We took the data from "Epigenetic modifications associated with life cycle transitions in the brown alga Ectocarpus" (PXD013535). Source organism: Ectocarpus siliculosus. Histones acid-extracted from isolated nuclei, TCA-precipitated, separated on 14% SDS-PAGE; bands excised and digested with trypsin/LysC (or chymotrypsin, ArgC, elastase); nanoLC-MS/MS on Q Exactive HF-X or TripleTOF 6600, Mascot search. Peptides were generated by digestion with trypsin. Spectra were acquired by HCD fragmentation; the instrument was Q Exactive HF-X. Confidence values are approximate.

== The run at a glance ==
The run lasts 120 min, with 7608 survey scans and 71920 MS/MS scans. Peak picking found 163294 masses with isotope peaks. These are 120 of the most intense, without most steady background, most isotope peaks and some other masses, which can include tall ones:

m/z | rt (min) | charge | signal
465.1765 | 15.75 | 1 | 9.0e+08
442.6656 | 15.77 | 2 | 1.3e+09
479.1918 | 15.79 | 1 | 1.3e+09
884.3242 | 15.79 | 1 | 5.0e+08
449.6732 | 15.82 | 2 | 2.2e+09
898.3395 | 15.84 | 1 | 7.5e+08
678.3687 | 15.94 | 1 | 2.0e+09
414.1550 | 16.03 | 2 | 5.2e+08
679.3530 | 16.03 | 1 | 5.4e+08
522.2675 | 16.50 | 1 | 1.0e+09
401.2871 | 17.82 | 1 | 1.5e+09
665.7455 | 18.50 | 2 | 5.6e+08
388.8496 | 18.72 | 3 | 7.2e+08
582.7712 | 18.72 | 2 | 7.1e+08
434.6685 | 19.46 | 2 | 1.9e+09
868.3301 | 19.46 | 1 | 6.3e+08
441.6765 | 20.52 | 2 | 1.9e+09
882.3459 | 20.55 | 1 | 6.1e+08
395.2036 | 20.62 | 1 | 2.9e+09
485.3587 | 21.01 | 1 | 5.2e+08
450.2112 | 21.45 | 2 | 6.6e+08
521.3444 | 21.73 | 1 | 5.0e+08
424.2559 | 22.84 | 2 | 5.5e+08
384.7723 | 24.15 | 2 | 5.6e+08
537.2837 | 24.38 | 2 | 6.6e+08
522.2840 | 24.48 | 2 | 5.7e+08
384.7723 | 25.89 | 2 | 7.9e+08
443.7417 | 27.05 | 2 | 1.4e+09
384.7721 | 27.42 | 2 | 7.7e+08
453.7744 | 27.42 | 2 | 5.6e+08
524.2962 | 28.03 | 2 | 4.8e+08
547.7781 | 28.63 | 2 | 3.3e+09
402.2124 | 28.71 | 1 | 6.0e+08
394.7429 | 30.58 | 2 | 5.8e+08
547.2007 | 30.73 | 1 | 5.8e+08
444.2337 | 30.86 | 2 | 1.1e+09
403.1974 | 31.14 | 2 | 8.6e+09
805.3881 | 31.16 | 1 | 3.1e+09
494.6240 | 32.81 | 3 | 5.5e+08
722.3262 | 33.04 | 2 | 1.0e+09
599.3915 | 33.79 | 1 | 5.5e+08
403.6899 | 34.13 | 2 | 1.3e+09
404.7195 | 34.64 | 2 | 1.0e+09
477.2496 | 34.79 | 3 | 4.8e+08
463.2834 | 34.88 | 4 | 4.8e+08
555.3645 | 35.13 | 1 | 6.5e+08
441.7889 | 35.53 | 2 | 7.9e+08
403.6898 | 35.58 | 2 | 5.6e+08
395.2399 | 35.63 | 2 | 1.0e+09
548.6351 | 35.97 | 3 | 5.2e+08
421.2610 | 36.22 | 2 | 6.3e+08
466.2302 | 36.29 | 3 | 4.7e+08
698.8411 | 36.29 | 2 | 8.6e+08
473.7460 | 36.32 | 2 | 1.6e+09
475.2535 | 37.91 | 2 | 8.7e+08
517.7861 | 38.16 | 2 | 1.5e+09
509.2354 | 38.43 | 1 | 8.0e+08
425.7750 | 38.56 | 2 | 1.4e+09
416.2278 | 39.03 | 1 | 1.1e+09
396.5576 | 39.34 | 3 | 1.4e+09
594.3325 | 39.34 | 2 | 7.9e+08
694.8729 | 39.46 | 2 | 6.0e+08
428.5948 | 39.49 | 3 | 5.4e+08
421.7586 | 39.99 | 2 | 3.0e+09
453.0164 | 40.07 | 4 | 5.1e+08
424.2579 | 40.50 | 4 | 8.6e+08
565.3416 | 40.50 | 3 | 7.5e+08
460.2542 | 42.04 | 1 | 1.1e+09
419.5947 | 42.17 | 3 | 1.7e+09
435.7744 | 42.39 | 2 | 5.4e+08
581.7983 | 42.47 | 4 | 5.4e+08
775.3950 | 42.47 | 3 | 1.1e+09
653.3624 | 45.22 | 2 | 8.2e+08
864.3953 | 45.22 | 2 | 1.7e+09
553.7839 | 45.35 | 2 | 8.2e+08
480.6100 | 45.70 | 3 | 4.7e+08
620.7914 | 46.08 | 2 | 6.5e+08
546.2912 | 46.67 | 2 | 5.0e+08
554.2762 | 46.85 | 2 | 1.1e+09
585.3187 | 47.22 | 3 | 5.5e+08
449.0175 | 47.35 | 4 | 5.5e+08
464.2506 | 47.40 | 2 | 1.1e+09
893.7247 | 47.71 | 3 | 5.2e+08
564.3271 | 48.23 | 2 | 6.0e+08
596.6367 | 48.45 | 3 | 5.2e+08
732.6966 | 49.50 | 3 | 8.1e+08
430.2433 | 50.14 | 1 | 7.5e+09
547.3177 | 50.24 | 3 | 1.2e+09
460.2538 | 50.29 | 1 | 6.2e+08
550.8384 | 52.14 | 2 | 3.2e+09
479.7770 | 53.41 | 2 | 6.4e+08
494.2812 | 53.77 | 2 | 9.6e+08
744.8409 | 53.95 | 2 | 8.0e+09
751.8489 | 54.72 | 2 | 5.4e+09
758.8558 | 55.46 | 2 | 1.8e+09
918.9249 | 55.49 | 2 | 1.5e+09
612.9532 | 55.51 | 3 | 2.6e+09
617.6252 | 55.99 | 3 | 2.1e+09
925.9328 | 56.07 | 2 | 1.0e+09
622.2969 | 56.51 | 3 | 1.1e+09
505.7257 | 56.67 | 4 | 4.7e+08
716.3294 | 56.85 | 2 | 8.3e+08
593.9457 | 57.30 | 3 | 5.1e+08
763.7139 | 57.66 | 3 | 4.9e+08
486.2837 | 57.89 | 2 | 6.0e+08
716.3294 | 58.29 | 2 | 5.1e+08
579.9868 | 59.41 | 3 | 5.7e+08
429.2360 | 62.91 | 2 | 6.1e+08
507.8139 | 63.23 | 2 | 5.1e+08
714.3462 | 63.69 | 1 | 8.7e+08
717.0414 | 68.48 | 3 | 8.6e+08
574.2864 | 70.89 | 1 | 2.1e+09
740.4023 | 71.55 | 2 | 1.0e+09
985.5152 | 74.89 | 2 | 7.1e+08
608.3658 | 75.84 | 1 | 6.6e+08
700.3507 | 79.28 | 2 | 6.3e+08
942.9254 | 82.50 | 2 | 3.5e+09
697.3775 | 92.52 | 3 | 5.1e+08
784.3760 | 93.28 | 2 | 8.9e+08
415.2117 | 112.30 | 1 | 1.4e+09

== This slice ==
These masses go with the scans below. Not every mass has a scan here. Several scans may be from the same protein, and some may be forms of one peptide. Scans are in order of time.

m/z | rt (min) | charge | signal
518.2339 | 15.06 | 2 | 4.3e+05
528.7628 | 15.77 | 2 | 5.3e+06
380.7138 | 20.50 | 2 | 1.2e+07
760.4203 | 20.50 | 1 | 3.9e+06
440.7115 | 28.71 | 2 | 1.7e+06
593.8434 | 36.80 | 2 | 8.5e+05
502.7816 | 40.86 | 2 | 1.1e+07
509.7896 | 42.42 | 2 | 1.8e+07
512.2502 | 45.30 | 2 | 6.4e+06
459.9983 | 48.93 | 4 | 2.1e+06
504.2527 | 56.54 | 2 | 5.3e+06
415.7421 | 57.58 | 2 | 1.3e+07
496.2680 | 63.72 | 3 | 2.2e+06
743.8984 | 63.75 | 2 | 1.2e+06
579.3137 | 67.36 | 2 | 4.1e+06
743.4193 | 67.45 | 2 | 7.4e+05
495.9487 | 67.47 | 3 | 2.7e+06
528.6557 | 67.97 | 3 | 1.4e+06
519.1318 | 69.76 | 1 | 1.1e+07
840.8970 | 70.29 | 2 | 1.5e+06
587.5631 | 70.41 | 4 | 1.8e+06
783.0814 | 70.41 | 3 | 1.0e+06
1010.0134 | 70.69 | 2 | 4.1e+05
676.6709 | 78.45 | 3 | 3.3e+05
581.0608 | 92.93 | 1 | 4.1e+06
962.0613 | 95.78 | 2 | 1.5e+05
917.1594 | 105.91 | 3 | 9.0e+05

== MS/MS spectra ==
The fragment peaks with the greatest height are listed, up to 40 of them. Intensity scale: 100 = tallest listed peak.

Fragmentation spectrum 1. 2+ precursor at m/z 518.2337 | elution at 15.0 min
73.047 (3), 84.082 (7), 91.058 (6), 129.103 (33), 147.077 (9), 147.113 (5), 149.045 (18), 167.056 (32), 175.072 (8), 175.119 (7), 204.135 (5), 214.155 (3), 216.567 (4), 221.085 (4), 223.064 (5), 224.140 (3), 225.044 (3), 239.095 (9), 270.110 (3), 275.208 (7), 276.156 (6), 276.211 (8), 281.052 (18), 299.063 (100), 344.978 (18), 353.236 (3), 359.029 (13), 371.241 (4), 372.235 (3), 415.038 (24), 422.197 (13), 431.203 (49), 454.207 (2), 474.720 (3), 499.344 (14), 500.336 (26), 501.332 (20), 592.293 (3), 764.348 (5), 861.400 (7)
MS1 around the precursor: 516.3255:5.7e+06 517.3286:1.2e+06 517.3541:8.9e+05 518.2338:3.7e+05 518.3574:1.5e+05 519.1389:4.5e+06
Peak identities:
y9++: 431.203
y1-H2O+: 129.103
y9-H2O++: 422.197
a2+: 147.077
b2+: 175.072
imm(K-NH3): 84.082
y9+: 861.400
y1+: 147.113
y8+: 764.348
y2+: 204.135
y10++: 474.720
y6+: 592.293
internal PGD: 270.110
Peptide call: SSPGDGHGHGK
Assignment confidence: near certain, 99%
Could also be: -

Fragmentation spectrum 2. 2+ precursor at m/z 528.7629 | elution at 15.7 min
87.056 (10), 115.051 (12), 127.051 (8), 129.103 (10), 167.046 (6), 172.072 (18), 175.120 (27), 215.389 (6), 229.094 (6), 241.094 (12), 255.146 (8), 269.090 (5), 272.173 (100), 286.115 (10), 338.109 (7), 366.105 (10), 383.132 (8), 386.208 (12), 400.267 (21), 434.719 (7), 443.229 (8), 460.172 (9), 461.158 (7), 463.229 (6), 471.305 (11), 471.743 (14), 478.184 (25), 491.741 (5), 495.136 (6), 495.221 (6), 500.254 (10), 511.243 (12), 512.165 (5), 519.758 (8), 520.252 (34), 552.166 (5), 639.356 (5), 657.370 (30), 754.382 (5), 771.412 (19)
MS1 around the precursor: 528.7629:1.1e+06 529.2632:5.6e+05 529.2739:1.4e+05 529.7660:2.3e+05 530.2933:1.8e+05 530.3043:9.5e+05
Peak identities:
y2+: 272.173
parent-NH3++: 520.252
y6+: 657.370
y1+: 175.120
y3+: 400.267
y7+: 771.412
b3+: 172.072
y9++: 471.743
y7++: 386.208
b2+: 115.051
y4+: 471.305
b4+: 286.115
a2+: 87.056
y10++: 500.254
y8++: 443.229
y2-NH3+: 255.146
b5-NH3+: 383.132
parent-H2O++: 519.758
y8-NH3++: 434.719
internal NN: 229.094
y9-NH3++: 463.229
y6-H2O+: 639.356
y7-NH3+: 754.382
y10-NH3++: 491.741
b4-NH3+: 269.090
Peptide call: GGGNNEGAKPR
Assignment confidence: near certain, 99%
Could also be: -

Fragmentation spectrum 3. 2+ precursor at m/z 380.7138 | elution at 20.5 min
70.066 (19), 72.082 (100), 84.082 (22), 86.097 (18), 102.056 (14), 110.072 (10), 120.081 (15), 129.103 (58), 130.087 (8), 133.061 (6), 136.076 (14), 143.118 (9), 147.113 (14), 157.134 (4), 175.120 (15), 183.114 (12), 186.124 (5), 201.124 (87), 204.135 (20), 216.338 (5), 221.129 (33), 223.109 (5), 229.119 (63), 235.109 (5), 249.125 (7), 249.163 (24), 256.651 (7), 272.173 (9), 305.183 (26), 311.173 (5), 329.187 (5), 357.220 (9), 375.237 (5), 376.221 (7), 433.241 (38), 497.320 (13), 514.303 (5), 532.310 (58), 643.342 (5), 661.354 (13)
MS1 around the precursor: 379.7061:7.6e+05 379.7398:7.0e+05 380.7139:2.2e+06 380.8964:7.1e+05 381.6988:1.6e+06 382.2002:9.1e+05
Peak identities:
imm(V): 72.082
a2+: 201.124
b2+: 229.119
y1-H2O+: 129.103
y6+: 532.310
y5+: 433.241
y3+: 305.183
imm(K-NH3): 84.082
y2+: 204.135
y1+: 147.113
imm(E): 102.056
y7+: 661.354
y1-NH3+: 130.087
y4+: 376.221
y7-H2O+: 643.342
y2-H2O+: 186.124
y6-H2O+: 514.303
Peptide call: VEVGATGK
Assignment confidence: near certain, 99%
Could also be: -

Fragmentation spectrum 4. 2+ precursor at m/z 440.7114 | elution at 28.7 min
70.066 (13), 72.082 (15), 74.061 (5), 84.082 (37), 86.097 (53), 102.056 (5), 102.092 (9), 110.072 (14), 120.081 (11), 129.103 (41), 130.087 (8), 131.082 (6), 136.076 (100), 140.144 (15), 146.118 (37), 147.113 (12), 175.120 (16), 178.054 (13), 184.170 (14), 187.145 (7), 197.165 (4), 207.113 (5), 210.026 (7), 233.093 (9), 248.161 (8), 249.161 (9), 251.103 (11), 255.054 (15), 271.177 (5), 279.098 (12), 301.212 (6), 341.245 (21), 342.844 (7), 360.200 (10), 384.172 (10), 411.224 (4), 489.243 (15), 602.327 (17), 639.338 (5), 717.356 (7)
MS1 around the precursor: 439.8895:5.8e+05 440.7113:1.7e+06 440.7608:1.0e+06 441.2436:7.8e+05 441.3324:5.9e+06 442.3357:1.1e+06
Peak identities:
imm(Y): 136.076
imm(L/I): 86.097
y5+: 602.327
y1+: 175.120
y4+: 489.243
b2+: 279.098
a2+: 251.103
y3+: 360.200
y6+: 717.356
imm(E): 102.056
Peptide call: YDIEQGR
Assignment confidence: near certain, 99%
Could also be: -

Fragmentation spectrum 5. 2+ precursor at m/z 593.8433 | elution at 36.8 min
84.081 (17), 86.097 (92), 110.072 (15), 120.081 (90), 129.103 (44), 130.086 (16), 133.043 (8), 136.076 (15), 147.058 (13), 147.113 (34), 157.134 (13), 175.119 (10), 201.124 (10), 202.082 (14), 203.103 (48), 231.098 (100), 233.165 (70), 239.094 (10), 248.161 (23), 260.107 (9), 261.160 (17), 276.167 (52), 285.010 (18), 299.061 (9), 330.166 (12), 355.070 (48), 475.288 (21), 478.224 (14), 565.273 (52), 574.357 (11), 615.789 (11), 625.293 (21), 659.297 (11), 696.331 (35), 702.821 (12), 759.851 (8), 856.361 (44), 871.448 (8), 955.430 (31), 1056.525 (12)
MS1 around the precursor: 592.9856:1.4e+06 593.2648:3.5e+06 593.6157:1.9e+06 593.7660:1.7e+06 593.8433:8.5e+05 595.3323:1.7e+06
Peak identities:
imm(L/I): 86.097
y1-H2O+: 129.103
y1+: 147.113
imm(K-NH3): 84.081
y1-NH3+: 130.086
Peptide call: VLDR(me)EAAGTLK
Assignment confidence: toss-up, 50%
Could also be: -
Apparently also in the isolation window: TEVC(cam)AFSDTR (2+, m/z 593.26): y1+ 175.119, b2+ 231.098, y2+ 276.167, b3+ 330.166, y4+ 478.224, y5+ 625.293, y6+ 696.331, y7+ 856.361, y8+ 955.430

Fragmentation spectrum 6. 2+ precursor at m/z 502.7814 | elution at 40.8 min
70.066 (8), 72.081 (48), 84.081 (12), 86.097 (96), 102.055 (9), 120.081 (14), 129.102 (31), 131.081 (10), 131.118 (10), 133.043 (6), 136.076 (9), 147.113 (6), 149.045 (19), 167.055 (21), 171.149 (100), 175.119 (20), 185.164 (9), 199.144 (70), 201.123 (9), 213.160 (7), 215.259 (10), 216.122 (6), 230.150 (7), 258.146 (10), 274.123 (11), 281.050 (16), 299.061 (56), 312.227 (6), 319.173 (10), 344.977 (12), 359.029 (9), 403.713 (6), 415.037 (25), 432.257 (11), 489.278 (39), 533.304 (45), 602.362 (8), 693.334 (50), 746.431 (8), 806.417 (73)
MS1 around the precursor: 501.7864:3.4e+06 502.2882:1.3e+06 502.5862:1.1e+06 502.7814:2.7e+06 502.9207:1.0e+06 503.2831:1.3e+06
Peak identities:
a2+: 171.149
imm(L/I): 86.097
y7+: 806.417
b2+: 199.144
y6+: 693.334
imm(V): 72.081
y5+: 533.304
y1+: 175.119
internal LC(cam): 274.123
y4+: 432.257
internal ISG: 258.146
y3+: 319.173
internal VL-CO: 185.164
internal IS: 201.123
internal VL: 213.160
y7++: 403.713
b3+: 312.227
imm(C(cam)): 133.043
Peptide call: VVLC(cam)TISGR
Assignment confidence: near certain, 99%
Could also be: -

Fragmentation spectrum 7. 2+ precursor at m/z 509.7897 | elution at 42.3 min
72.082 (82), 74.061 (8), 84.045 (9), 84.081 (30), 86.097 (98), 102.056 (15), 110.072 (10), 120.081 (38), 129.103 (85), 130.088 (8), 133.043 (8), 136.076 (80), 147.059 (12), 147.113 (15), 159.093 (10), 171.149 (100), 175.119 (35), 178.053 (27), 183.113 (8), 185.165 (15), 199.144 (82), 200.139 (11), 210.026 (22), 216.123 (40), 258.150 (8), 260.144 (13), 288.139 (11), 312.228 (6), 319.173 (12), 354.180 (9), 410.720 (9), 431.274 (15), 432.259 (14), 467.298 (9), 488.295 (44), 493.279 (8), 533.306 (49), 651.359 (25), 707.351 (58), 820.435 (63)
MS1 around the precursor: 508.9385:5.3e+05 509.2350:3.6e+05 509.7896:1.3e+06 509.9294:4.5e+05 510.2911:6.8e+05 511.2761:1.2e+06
Relative to scan 6, this peptide measures about 14.02 Da heavier. Recurring here: scan 6's b2+, b3+, y1+, y3+, y4+ and y5+. Shifted by that mass, divided by the ion's charge: scan 6's y6+ to 707.351, y7+ to 820.435, y7++ to 410.720.
Peak identities:
a2+: 171.149
imm(L/I): 86.097
b2+: 199.144
imm(V): 72.082
y7+: 820.435
y6+: 707.351
y5+: 533.306
y1+: 175.119
y4+: 432.259
internal LC(pam)-CO: 260.144
y3+: 319.173
internal LC(pam): 288.139
y6++: 354.180
y7++: 410.720
y5-H2O++: 258.150
imm(T): 74.061
b3+: 312.228
Peptide call: VVLC(pam)TISGR
Assignment confidence: very likely, 90%
Could also be: -

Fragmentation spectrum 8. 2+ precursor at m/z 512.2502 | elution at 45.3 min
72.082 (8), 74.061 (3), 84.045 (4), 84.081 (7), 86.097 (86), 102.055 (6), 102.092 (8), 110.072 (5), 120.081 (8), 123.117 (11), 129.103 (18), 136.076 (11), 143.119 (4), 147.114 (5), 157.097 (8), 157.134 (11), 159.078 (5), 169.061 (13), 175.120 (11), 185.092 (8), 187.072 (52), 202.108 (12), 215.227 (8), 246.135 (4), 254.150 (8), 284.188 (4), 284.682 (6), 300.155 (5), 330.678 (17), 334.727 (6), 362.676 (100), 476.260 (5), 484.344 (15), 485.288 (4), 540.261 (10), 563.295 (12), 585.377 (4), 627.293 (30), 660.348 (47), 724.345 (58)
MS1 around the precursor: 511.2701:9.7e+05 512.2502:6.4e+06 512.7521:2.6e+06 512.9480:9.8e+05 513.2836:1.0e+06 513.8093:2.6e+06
Peak identities:
y6++: 362.676
imm(L/I): 86.097
y6+: 724.345
b2+: 187.072
y6-CH4SO+: 660.348
y5+: 627.293
y6-CH4SO++: 330.678
b2-H2O+: 169.061
y5-CH4SO+: 563.295
y1+: 175.120
y4+: 540.261
internal PS: 185.092
imm(F): 120.081
internal PS-CO: 157.097
a1+: 102.055
a2+: 159.078
b3+: 300.155
y4-CH4SO+: 476.260
imm(E-H2O): 84.045
Peptide call: EGLPSAM(ox)FR
Assignment confidence: near certain, 99%
Could also be: -

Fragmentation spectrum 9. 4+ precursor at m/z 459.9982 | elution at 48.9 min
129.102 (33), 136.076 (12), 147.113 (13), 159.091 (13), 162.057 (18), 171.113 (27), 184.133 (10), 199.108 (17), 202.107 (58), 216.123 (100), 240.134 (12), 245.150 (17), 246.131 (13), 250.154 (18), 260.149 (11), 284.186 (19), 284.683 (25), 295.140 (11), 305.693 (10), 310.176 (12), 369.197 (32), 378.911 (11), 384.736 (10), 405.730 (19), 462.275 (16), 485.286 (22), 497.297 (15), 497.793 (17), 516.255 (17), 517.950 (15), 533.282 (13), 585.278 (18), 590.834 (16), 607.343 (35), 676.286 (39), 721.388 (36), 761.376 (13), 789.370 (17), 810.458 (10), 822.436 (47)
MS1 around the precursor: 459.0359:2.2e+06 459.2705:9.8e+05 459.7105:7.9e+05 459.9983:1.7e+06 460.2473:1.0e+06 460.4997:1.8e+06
Peak identities:
y3+: 369.197
y7++: 405.730
y9++: 497.793
y10++: 590.834
y8++: 462.275
y13+++: 517.950
y4+: 497.297
imm(W): 159.091
y7+: 810.458
y5++: 305.693
Peptide call: DGINEKWALAELKHGR
Assignment confidence: near certain, 99%
Could also be: -

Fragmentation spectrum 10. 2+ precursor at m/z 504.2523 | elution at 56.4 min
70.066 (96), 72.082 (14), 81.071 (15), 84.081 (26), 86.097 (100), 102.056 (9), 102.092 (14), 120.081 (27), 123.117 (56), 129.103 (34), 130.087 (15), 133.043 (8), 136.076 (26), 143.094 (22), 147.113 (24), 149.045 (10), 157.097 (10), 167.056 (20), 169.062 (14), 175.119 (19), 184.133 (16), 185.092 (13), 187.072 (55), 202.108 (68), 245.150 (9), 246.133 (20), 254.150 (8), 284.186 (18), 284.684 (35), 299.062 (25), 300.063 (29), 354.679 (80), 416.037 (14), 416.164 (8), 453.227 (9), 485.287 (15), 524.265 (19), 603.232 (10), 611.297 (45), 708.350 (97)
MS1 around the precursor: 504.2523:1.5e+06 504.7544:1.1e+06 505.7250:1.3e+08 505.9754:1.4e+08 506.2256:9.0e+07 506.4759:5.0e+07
Against scan 8, this peptide measures about 16.00 Da lighter. Shared peaks include that scan's b2+ and y1+. Shifted by that mass, divided by the ion's charge: scan 8's y4+ to 524.265, y5+ to 611.297, y6+ to 708.350, y6++ to 354.679.
Peak identities:
imm(L/I): 86.097
y6+: 708.350
imm(P): 70.066
y6++: 354.679
b2+: 187.072
y5+: 611.297
imm(F): 120.081
y1+: 175.119
y4+: 524.265
b2-H2O+: 169.062
internal PS: 185.092
internal PS-CO: 157.097
y3+: 453.227
a1+: 102.056
Peptide call: EGLPSAMFR
Assignment confidence: near certain, 99%
Could also be: -

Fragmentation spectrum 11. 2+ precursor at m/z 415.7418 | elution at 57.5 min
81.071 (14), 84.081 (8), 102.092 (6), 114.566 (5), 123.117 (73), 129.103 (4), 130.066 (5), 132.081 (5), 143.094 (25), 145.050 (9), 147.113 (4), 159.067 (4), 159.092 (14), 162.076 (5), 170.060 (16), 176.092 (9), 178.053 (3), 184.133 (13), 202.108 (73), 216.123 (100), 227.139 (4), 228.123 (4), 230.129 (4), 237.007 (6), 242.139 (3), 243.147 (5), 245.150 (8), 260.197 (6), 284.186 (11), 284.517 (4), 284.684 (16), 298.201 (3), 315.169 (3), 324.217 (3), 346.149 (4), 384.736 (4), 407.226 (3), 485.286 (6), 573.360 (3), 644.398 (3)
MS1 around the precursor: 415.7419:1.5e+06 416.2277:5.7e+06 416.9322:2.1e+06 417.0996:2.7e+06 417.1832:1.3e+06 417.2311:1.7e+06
Peak identities:
imm(W): 159.092
imm(K-NH3): 84.081
y2+: 260.197
y1+: 147.113
a2+: 230.129
y1-H2O+: 129.103
y6+: 644.398
parent-NH3++: 407.226
y5+: 573.360
Peptide call: WALAELK
Assignment confidence: very likely, 90%
Could also be: -

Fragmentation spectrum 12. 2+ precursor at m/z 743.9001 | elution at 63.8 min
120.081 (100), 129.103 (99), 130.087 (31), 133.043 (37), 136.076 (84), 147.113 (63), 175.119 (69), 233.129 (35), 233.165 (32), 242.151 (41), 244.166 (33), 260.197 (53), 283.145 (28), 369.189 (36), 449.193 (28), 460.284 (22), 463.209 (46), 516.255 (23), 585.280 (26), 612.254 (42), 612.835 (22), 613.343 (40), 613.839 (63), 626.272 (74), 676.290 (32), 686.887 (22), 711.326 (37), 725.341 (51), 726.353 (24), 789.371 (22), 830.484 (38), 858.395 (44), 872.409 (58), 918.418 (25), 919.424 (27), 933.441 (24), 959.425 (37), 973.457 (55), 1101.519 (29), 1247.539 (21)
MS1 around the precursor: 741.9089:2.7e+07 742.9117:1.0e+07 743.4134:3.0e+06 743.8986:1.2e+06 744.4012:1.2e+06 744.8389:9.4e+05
Peak identities:
y1-H2O+: 129.103
y1+: 147.113
y2+: 260.197
y7+: 830.484
y1-NH3+: 130.087
y4+: 460.284
Peptide call: DGINEKWALAELK
Assignment confidence: very likely, 90%
Could also be: -

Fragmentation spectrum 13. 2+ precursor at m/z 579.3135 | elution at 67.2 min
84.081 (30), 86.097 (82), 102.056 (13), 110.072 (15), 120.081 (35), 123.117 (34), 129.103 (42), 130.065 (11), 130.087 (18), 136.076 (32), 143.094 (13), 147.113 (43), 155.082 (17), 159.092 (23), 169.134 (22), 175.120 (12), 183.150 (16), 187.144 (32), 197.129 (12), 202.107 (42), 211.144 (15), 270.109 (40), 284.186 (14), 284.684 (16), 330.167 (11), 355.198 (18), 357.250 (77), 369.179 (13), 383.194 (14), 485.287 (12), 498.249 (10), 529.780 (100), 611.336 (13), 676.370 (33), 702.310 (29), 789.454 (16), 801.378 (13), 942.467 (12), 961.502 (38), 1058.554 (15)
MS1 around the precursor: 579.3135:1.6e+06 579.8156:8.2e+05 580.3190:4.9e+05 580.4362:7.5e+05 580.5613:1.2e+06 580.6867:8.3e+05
Peak identities:
y10++: 529.780
imm(L/I): 86.097
y3+: 357.250
y1+: 147.113
y1-H2O+: 129.103
internal PGD: 270.109
y9+: 961.502
imm(F): 120.081
y6+: 676.370
imm(K-NH3): 84.081
a2+: 169.134
y1-NH3+: 130.087
internal PG: 155.082
y7+: 789.454
internal PL-CO: 183.150
internal PL: 211.144
y10+: 1058.554
internal PGDI: 383.194
b4+: 369.179
b8+: 801.378
b2+: 197.129
Peptide call: VPGDIGFDPLK
Assignment confidence: near certain, 99%
Could also be: -

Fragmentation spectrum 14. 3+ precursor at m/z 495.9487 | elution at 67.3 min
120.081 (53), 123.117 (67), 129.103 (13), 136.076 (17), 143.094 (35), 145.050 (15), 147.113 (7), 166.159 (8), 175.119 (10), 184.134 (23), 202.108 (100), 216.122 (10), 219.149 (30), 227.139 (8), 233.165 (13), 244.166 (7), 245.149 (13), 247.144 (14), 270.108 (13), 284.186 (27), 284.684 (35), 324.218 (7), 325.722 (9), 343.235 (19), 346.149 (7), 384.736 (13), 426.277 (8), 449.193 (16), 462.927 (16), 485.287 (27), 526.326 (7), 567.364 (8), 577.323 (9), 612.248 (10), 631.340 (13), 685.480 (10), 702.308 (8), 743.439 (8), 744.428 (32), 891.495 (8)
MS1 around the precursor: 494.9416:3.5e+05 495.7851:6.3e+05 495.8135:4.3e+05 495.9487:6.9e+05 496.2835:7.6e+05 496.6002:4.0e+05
Peak identities:
imm(F): 120.081
y6++: 343.235
y13+++: 462.927
y1-H2O+: 129.103
y1+: 147.113
Peptide call: VPGDIGFDPLKLSK
Assignment confidence: toss-up, 60%
Could also be: -

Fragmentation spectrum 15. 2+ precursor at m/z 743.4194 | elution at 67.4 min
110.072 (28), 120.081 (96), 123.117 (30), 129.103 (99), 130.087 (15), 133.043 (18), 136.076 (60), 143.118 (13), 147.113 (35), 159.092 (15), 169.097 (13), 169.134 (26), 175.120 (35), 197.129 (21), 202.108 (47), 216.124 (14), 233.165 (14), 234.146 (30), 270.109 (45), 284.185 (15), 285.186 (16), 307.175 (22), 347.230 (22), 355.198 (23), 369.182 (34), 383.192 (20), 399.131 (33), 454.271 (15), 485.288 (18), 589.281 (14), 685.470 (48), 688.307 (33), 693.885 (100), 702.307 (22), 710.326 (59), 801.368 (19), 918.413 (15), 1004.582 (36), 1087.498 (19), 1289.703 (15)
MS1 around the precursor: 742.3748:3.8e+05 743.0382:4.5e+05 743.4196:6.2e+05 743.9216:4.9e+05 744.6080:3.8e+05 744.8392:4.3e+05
Compared with scan 13, this peptide measures about 328.21 Da heavier. Shared peaks include scan 13's b2+, b4+, b8+ and y1+. Shifted by that mass, divided by the ion's charge: that scan's y3+ to 685.470 (y6+ here), y6+ to 1004.582 (y9+ here), y9+ to 1289.703 (y12+ here), y10++ to 693.885 (y13++ here).
Peak identities:
y13++: 693.885
y1-H2O+: 129.103
imm(F): 120.081
y6+: 685.470
internal PGD: 270.109
y9+: 1004.582
y1+: 147.113
b4+: 369.182
y2+: 234.146
a2+: 169.134
y3+: 347.230
b2+: 197.129
internal PGDI: 383.192
b8+: 801.368
internal DPLK: 454.271
y12+: 1289.703
y1-NH3+: 130.087
Peptide call: VPGDIGFDPLKLSK
Assignment confidence: near certain, 99%
Could also be: -

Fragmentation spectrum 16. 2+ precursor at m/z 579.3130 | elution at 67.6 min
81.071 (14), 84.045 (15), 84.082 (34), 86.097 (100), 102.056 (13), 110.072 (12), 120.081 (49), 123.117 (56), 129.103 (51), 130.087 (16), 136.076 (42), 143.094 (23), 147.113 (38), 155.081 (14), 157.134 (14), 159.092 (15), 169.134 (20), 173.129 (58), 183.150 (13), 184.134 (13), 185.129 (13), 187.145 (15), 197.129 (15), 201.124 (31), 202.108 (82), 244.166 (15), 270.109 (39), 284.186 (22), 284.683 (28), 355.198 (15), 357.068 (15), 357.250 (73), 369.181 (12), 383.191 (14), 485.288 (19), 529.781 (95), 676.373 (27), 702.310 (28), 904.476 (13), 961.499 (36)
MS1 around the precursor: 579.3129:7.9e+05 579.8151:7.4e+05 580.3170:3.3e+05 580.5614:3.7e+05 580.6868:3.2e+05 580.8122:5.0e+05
Same precursor as scan 13 and at about the same time. The peaks in common include scan 13's b2+, b4+, y1+, y3+, y6+, y9+ and y10++.
Peak identities:
imm(L/I): 86.097
y10++: 529.781
y3+: 357.250
y1-H2O+: 129.103
imm(F): 120.081
internal PGD: 270.109
y1+: 147.113
y9+: 961.499
imm(K-NH3): 84.082
y6+: 676.373
a2+: 169.134
y1-NH3+: 130.087
b2+: 197.129
internal PG: 155.081
internal PGDI: 383.191
y8+: 904.476
b4+: 369.181
Peptide call: VPGDIGFDPLK
Assignment confidence: near certain, 99%
Could also be: -

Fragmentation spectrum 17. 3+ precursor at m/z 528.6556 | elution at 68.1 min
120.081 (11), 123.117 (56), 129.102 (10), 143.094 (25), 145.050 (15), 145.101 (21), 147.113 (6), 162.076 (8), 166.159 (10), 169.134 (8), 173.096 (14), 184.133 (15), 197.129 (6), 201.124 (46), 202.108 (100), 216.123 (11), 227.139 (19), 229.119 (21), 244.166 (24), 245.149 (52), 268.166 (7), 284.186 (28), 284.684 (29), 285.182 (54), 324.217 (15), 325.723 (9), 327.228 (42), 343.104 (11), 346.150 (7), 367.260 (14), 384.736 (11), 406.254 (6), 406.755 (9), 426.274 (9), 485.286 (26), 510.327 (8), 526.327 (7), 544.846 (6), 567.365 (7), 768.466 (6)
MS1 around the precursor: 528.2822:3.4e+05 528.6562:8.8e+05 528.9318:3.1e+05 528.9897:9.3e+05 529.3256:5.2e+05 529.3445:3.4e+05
Peak identities:
a2+: 201.124
y2+: 244.166
b2+: 229.119
y2-NH3+: 227.139
y1-H2O+: 129.102
y1+: 147.113
y10++: 544.846
Peptide call: DIAPVAPTHVLIIPK
Assignment confidence: very likely, 90%
Could also be: -

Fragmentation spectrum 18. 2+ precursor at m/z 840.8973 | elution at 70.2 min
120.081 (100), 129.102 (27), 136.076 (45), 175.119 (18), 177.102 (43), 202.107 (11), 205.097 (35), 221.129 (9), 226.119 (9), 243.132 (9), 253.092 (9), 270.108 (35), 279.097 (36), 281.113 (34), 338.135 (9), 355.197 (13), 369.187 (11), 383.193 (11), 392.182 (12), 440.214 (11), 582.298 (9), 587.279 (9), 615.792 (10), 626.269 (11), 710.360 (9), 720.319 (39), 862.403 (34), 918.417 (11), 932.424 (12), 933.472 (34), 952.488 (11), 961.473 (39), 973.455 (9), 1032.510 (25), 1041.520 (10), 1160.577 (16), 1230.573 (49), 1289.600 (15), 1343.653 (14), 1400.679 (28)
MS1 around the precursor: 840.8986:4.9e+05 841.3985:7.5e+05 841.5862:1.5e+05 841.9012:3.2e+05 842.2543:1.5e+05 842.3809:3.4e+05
Against scan 4, the neutral mass is about 800.37 Da heavier. Recurring here: scan 4's b2+. Moved by the same mass: that scan's y3+ to 1160.577 (y11+ here), y4+ to 1289.600 (y12+ here).
Peak identities:
imm(F): 120.081
b11+: 1230.573
imm(Y): 136.076
internal GF-CO: 177.102
y7+: 720.319
b8+: 961.473
b2+: 279.097
internal PGD: 270.108
internal GF: 205.097
b7+: 862.403
y2+: 281.113
a8+: 933.472
b13+: 1400.679
y10+: 1032.510
y11+: 1160.577
y12+: 1289.600
b12+: 1343.653
b3+: 392.182
internal PGDI: 383.193
internal PGDIG: 440.214
b11++: 615.792
internal PGDIGF: 587.279
y3+: 338.135
internal IE: 243.132
Peptide call: YDIEQGRVPGDIGFD
Assignment confidence: near certain, 99%
Could also be: -

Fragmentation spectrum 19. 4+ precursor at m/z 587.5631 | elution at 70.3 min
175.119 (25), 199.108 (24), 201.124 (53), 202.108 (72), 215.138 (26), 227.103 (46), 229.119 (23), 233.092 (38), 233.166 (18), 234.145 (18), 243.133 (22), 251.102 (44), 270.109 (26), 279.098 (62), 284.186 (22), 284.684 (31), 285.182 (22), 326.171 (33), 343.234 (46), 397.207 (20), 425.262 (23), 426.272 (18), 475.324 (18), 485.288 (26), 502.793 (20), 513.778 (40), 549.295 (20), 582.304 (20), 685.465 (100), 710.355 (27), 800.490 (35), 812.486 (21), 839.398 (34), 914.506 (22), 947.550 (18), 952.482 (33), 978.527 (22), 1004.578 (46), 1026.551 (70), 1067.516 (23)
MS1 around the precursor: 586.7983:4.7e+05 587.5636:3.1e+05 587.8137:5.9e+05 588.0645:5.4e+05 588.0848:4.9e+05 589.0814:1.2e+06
Against scan 18, this peptide measures about 666.44 Da heavier. Recurring here: scan 18's b2+. Shifted by that mass: scan 18's y2+ to 947.550 (y8+ here), y3+ to 1004.578 (y9+ here).
Peak identities:
y6+: 685.465
y19-NH3++: 1026.551
b2+: 279.098
y6++: 343.234
y9+: 1004.578
a2+: 251.102
y7+: 800.490
internal DPL: 326.171
internal PGD: 270.109
y18++: 978.527
y9++: 502.793
y2+: 234.145
y8+: 947.550
y4+: 475.324
Peptide call: YDIEQGRVPGDIGFDPLKLSK
Assignment confidence: very likely, 90%
Could also be: -

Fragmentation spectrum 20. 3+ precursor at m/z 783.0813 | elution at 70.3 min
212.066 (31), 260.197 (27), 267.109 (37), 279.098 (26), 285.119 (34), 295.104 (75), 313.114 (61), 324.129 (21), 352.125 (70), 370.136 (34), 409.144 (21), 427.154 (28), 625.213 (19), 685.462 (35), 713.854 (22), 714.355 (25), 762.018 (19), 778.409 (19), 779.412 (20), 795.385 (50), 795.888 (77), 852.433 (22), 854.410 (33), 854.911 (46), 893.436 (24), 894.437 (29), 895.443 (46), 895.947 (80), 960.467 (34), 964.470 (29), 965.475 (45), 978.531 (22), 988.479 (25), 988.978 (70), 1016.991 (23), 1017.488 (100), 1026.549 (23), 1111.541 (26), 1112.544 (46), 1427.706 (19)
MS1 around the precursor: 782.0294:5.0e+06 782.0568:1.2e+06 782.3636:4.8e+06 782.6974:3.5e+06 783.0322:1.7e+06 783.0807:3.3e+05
Same neutral mass as scan 19, at another charge and at about the same time. The peaks in common include that scan's b2+, y6+ and y18++.
Peak identities:
y6+: 685.462
b2+: 279.098
y19-NH3++: 1026.549
y18++: 978.531
Peptide call: YDIEQGRVPGDIGFDPLKLSK
Assignment confidence: toss-up, 60%
Could also be: -

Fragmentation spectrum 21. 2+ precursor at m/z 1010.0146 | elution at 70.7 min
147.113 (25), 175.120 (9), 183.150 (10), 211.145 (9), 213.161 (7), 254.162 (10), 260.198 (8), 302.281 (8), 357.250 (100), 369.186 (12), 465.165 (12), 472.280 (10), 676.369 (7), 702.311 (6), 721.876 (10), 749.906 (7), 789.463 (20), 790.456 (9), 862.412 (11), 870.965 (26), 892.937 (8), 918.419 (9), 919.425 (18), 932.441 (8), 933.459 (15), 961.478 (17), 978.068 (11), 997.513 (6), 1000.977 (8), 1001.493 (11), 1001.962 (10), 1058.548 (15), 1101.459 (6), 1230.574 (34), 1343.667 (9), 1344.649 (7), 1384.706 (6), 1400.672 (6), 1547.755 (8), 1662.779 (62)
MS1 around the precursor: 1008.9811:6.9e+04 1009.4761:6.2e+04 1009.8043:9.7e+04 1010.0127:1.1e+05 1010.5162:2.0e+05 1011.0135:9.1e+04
Against scan 19, the neutral mass is about 328.21 Da lighter. Shifted by that mass: that scan's y4+ to 147.113 (y1+ here), y6+ to 357.250 (y3+ here), y7+ to 472.280 (y4+ here), y9+ to 676.369 (y6+ here).
Peak identities:
y3+: 357.250
b15+: 1662.779
b11+: 1230.574
y16++: 870.965
y1+: 147.113
y7+: 789.463
b8+: 961.478
y10+: 1058.548
b7+: 862.412
parent-NH3++: 1001.493
internal PL-CO: 183.150
y4+: 472.280
b12+: 1343.667
internal PL: 211.145
y2+: 260.198
b14+: 1547.755
y6+: 676.369
y14++: 749.906
b13+: 1400.672
Peptide call: YDIEQGRVPGDIGFDPLK
Assignment confidence: near certain, 99%
Could also be: -

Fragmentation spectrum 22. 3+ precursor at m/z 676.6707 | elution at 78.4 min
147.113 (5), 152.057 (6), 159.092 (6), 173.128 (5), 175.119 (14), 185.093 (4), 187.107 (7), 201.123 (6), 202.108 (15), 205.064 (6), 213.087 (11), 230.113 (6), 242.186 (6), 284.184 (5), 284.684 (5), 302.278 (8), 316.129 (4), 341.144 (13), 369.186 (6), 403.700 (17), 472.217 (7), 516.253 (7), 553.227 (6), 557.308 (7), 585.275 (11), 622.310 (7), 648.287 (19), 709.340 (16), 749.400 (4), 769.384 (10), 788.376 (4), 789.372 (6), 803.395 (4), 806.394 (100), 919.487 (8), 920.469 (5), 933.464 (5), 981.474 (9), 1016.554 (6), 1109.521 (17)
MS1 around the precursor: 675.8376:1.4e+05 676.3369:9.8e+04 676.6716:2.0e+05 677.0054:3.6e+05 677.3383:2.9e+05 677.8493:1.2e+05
Peak identities:
y6+: 806.394
y6++: 403.700
b9+: 1109.521
y5+: 709.340
y1+: 175.119
internal PDQ: 341.144
internal PD: 213.087
b6+: 769.384
b8+: 981.474
y7+: 919.487
b4+: 557.308
y4+: 622.310
internal PDPDQ: 553.227
b2+: 242.186
imm(W): 159.092
y6-NH3+: 789.372
internal WE: 316.129
y6-H2O+: 788.376
internal PS: 185.093
Peptide call: IKWEPDPDQLPSNWFR
Assignment confidence: near certain, 99%
Could also be: -

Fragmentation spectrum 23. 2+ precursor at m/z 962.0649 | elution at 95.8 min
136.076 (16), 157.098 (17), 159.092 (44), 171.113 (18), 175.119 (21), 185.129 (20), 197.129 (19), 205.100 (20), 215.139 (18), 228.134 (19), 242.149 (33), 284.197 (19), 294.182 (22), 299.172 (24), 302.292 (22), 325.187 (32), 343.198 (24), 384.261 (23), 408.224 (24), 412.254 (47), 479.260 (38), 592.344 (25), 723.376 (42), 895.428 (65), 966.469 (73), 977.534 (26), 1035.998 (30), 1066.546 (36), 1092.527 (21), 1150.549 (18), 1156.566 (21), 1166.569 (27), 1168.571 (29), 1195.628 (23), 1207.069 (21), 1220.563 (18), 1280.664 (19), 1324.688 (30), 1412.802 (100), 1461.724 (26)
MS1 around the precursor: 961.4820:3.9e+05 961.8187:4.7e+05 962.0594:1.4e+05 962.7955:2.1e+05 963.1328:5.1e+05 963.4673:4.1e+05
Peak identities:
y13+: 1412.802
b5+: 412.254
y11-H2O++: 592.344
a5+: 384.261
b2+: 185.129
b3+: 284.197
Peptide call: ALVAGVPNLAVLETLDTVK
Assignment confidence: toss-up, 60%
Could also be: -

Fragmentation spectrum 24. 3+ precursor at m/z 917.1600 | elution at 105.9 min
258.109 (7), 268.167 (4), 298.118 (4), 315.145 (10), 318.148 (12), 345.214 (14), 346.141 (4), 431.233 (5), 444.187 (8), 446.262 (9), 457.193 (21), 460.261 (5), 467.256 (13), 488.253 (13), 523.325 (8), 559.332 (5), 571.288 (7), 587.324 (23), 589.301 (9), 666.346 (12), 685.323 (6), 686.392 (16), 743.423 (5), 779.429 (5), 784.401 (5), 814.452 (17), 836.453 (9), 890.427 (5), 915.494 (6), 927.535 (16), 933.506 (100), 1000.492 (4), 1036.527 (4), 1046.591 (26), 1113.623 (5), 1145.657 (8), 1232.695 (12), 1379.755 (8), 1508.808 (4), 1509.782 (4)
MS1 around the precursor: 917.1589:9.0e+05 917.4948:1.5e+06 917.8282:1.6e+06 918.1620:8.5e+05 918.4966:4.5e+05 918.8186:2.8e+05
Peak identities:
y9+: 933.506
y10+: 1046.591
b6+: 587.324
b9+: 814.452
b10+: 927.535
b7+: 686.392
y3+: 345.214
b5+: 488.253
y9++: 467.256
y12+: 1232.695
y6+: 666.346
b3+: 318.148
internal WQ: 315.145
y4+: 446.262
y8+: 836.453
internal PGLGYT: 589.301
y13+: 1379.755
b6-CH4SO+: 523.325
internal WQE: 444.187
y11+: 1145.657
internal QE: 258.109
y9-H2O+: 915.494
a5+: 460.261
b11+: 1113.623
y7+: 779.429
b4+: 431.233
a6+: 559.332
internal LPG: 268.167
y14+: 1508.808
Peptide call: VAM(ox)LGVVGAIWQEFSVLPGLGYTPTK
Assignment confidence: near certain, 99%
Could also be: -

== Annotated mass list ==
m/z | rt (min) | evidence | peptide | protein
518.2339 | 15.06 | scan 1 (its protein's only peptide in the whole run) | SSPGDGHGHGK | Uncharacterized protein (D7FHP7) (rests on one peptide)
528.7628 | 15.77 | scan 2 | GGGNNEGAKPR | Translation initiation factor IF-1, chloroplastic (D7G916)
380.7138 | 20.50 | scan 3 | VEVGATGK | Translation initiation factor IF-1, chloroplastic (D7G916)
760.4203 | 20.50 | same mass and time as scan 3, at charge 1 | VEVGATGK | Translation initiation factor IF-1, chloroplastic (D7G916)
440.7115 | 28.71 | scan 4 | YDIEQGR | LHCP33
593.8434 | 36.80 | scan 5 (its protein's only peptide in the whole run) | VLDR(me)EAAGTLK (uncertain) | Similar to S-antigen protein (D7FWS3), if the peptide is right (rests on one peptide)
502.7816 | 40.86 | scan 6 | VVLC(cam)TISGR | Translation initiation factor IF-1, chloroplastic (D7G916)
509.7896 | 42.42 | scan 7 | VVLC(pam)TISGR | Translation initiation factor IF-1, chloroplastic (D7G916)
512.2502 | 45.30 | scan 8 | EGLPSAM(ox)FR | Translation initiation factor IF-1, chloroplastic (D7G916)
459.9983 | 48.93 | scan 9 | DGINEKWALAELKHGR | LHCP33
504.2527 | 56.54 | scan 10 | EGLPSAMFR | Translation initiation factor IF-1, chloroplastic (D7G916)
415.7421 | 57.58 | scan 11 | WALAELK | LHCP33
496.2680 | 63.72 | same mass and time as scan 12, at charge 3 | DGINEKWALAELK | LHCP33
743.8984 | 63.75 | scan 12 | DGINEKWALAELK | LHCP33
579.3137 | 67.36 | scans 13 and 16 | VPGDIGFDPLK | LHCP33
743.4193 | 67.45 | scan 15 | VPGDIGFDPLKLSK | LHCP33
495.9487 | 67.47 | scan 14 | VPGDIGFDPLKLSK (uncertain) | LHCP33, if the peptide is right
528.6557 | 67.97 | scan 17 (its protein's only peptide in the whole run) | DIAPVAPTHVLIIPK | GST (rests on one peptide)
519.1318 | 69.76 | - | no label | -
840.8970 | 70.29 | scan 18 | YDIEQGRVPGDIGFD | LHCP33
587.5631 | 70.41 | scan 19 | YDIEQGRVPGDIGFDPLKLSK | LHCP33
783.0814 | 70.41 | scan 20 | YDIEQGRVPGDIGFDPLKLSK (uncertain) | LHCP33, if the peptide is right
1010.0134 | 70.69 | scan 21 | YDIEQGRVPGDIGFDPLK | LHCP33
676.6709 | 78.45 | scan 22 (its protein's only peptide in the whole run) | IKWEPDPDQLPSNWFR | Uncharacterized protein (D7G1X9) (rests on one peptide)
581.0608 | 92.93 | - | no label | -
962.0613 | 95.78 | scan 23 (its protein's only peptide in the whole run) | ALVAGVPNLAVLETLDTVK (uncertain) | Pyridoxal phosphate homeostasis protein (D8LNZ4), if the peptide is right (rests on one peptide)
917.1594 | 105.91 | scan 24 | VAM(ox)LGVVGAIWQEFSVLPGLGYTPTK | LHCP33

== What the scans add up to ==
- Scans 2, 3, 6, 7, 8 and 10: 4 peptides of Translation initiation factor IF-1, chloroplastic (Esi_0094_0058, D7G916). These scans cover residues 18-28 and 72-97 of its 131 residues.
- Scans 4, 9, 11, 12, 13, 15, 16, 18, 19, 21 and 24: 10 peptides of Light harvesting complex protein (LHCP33, D8LKC5). These scans cover residues 91-116 and 147-183 of its 216 residues. Scans 14 and 20 may belong here too.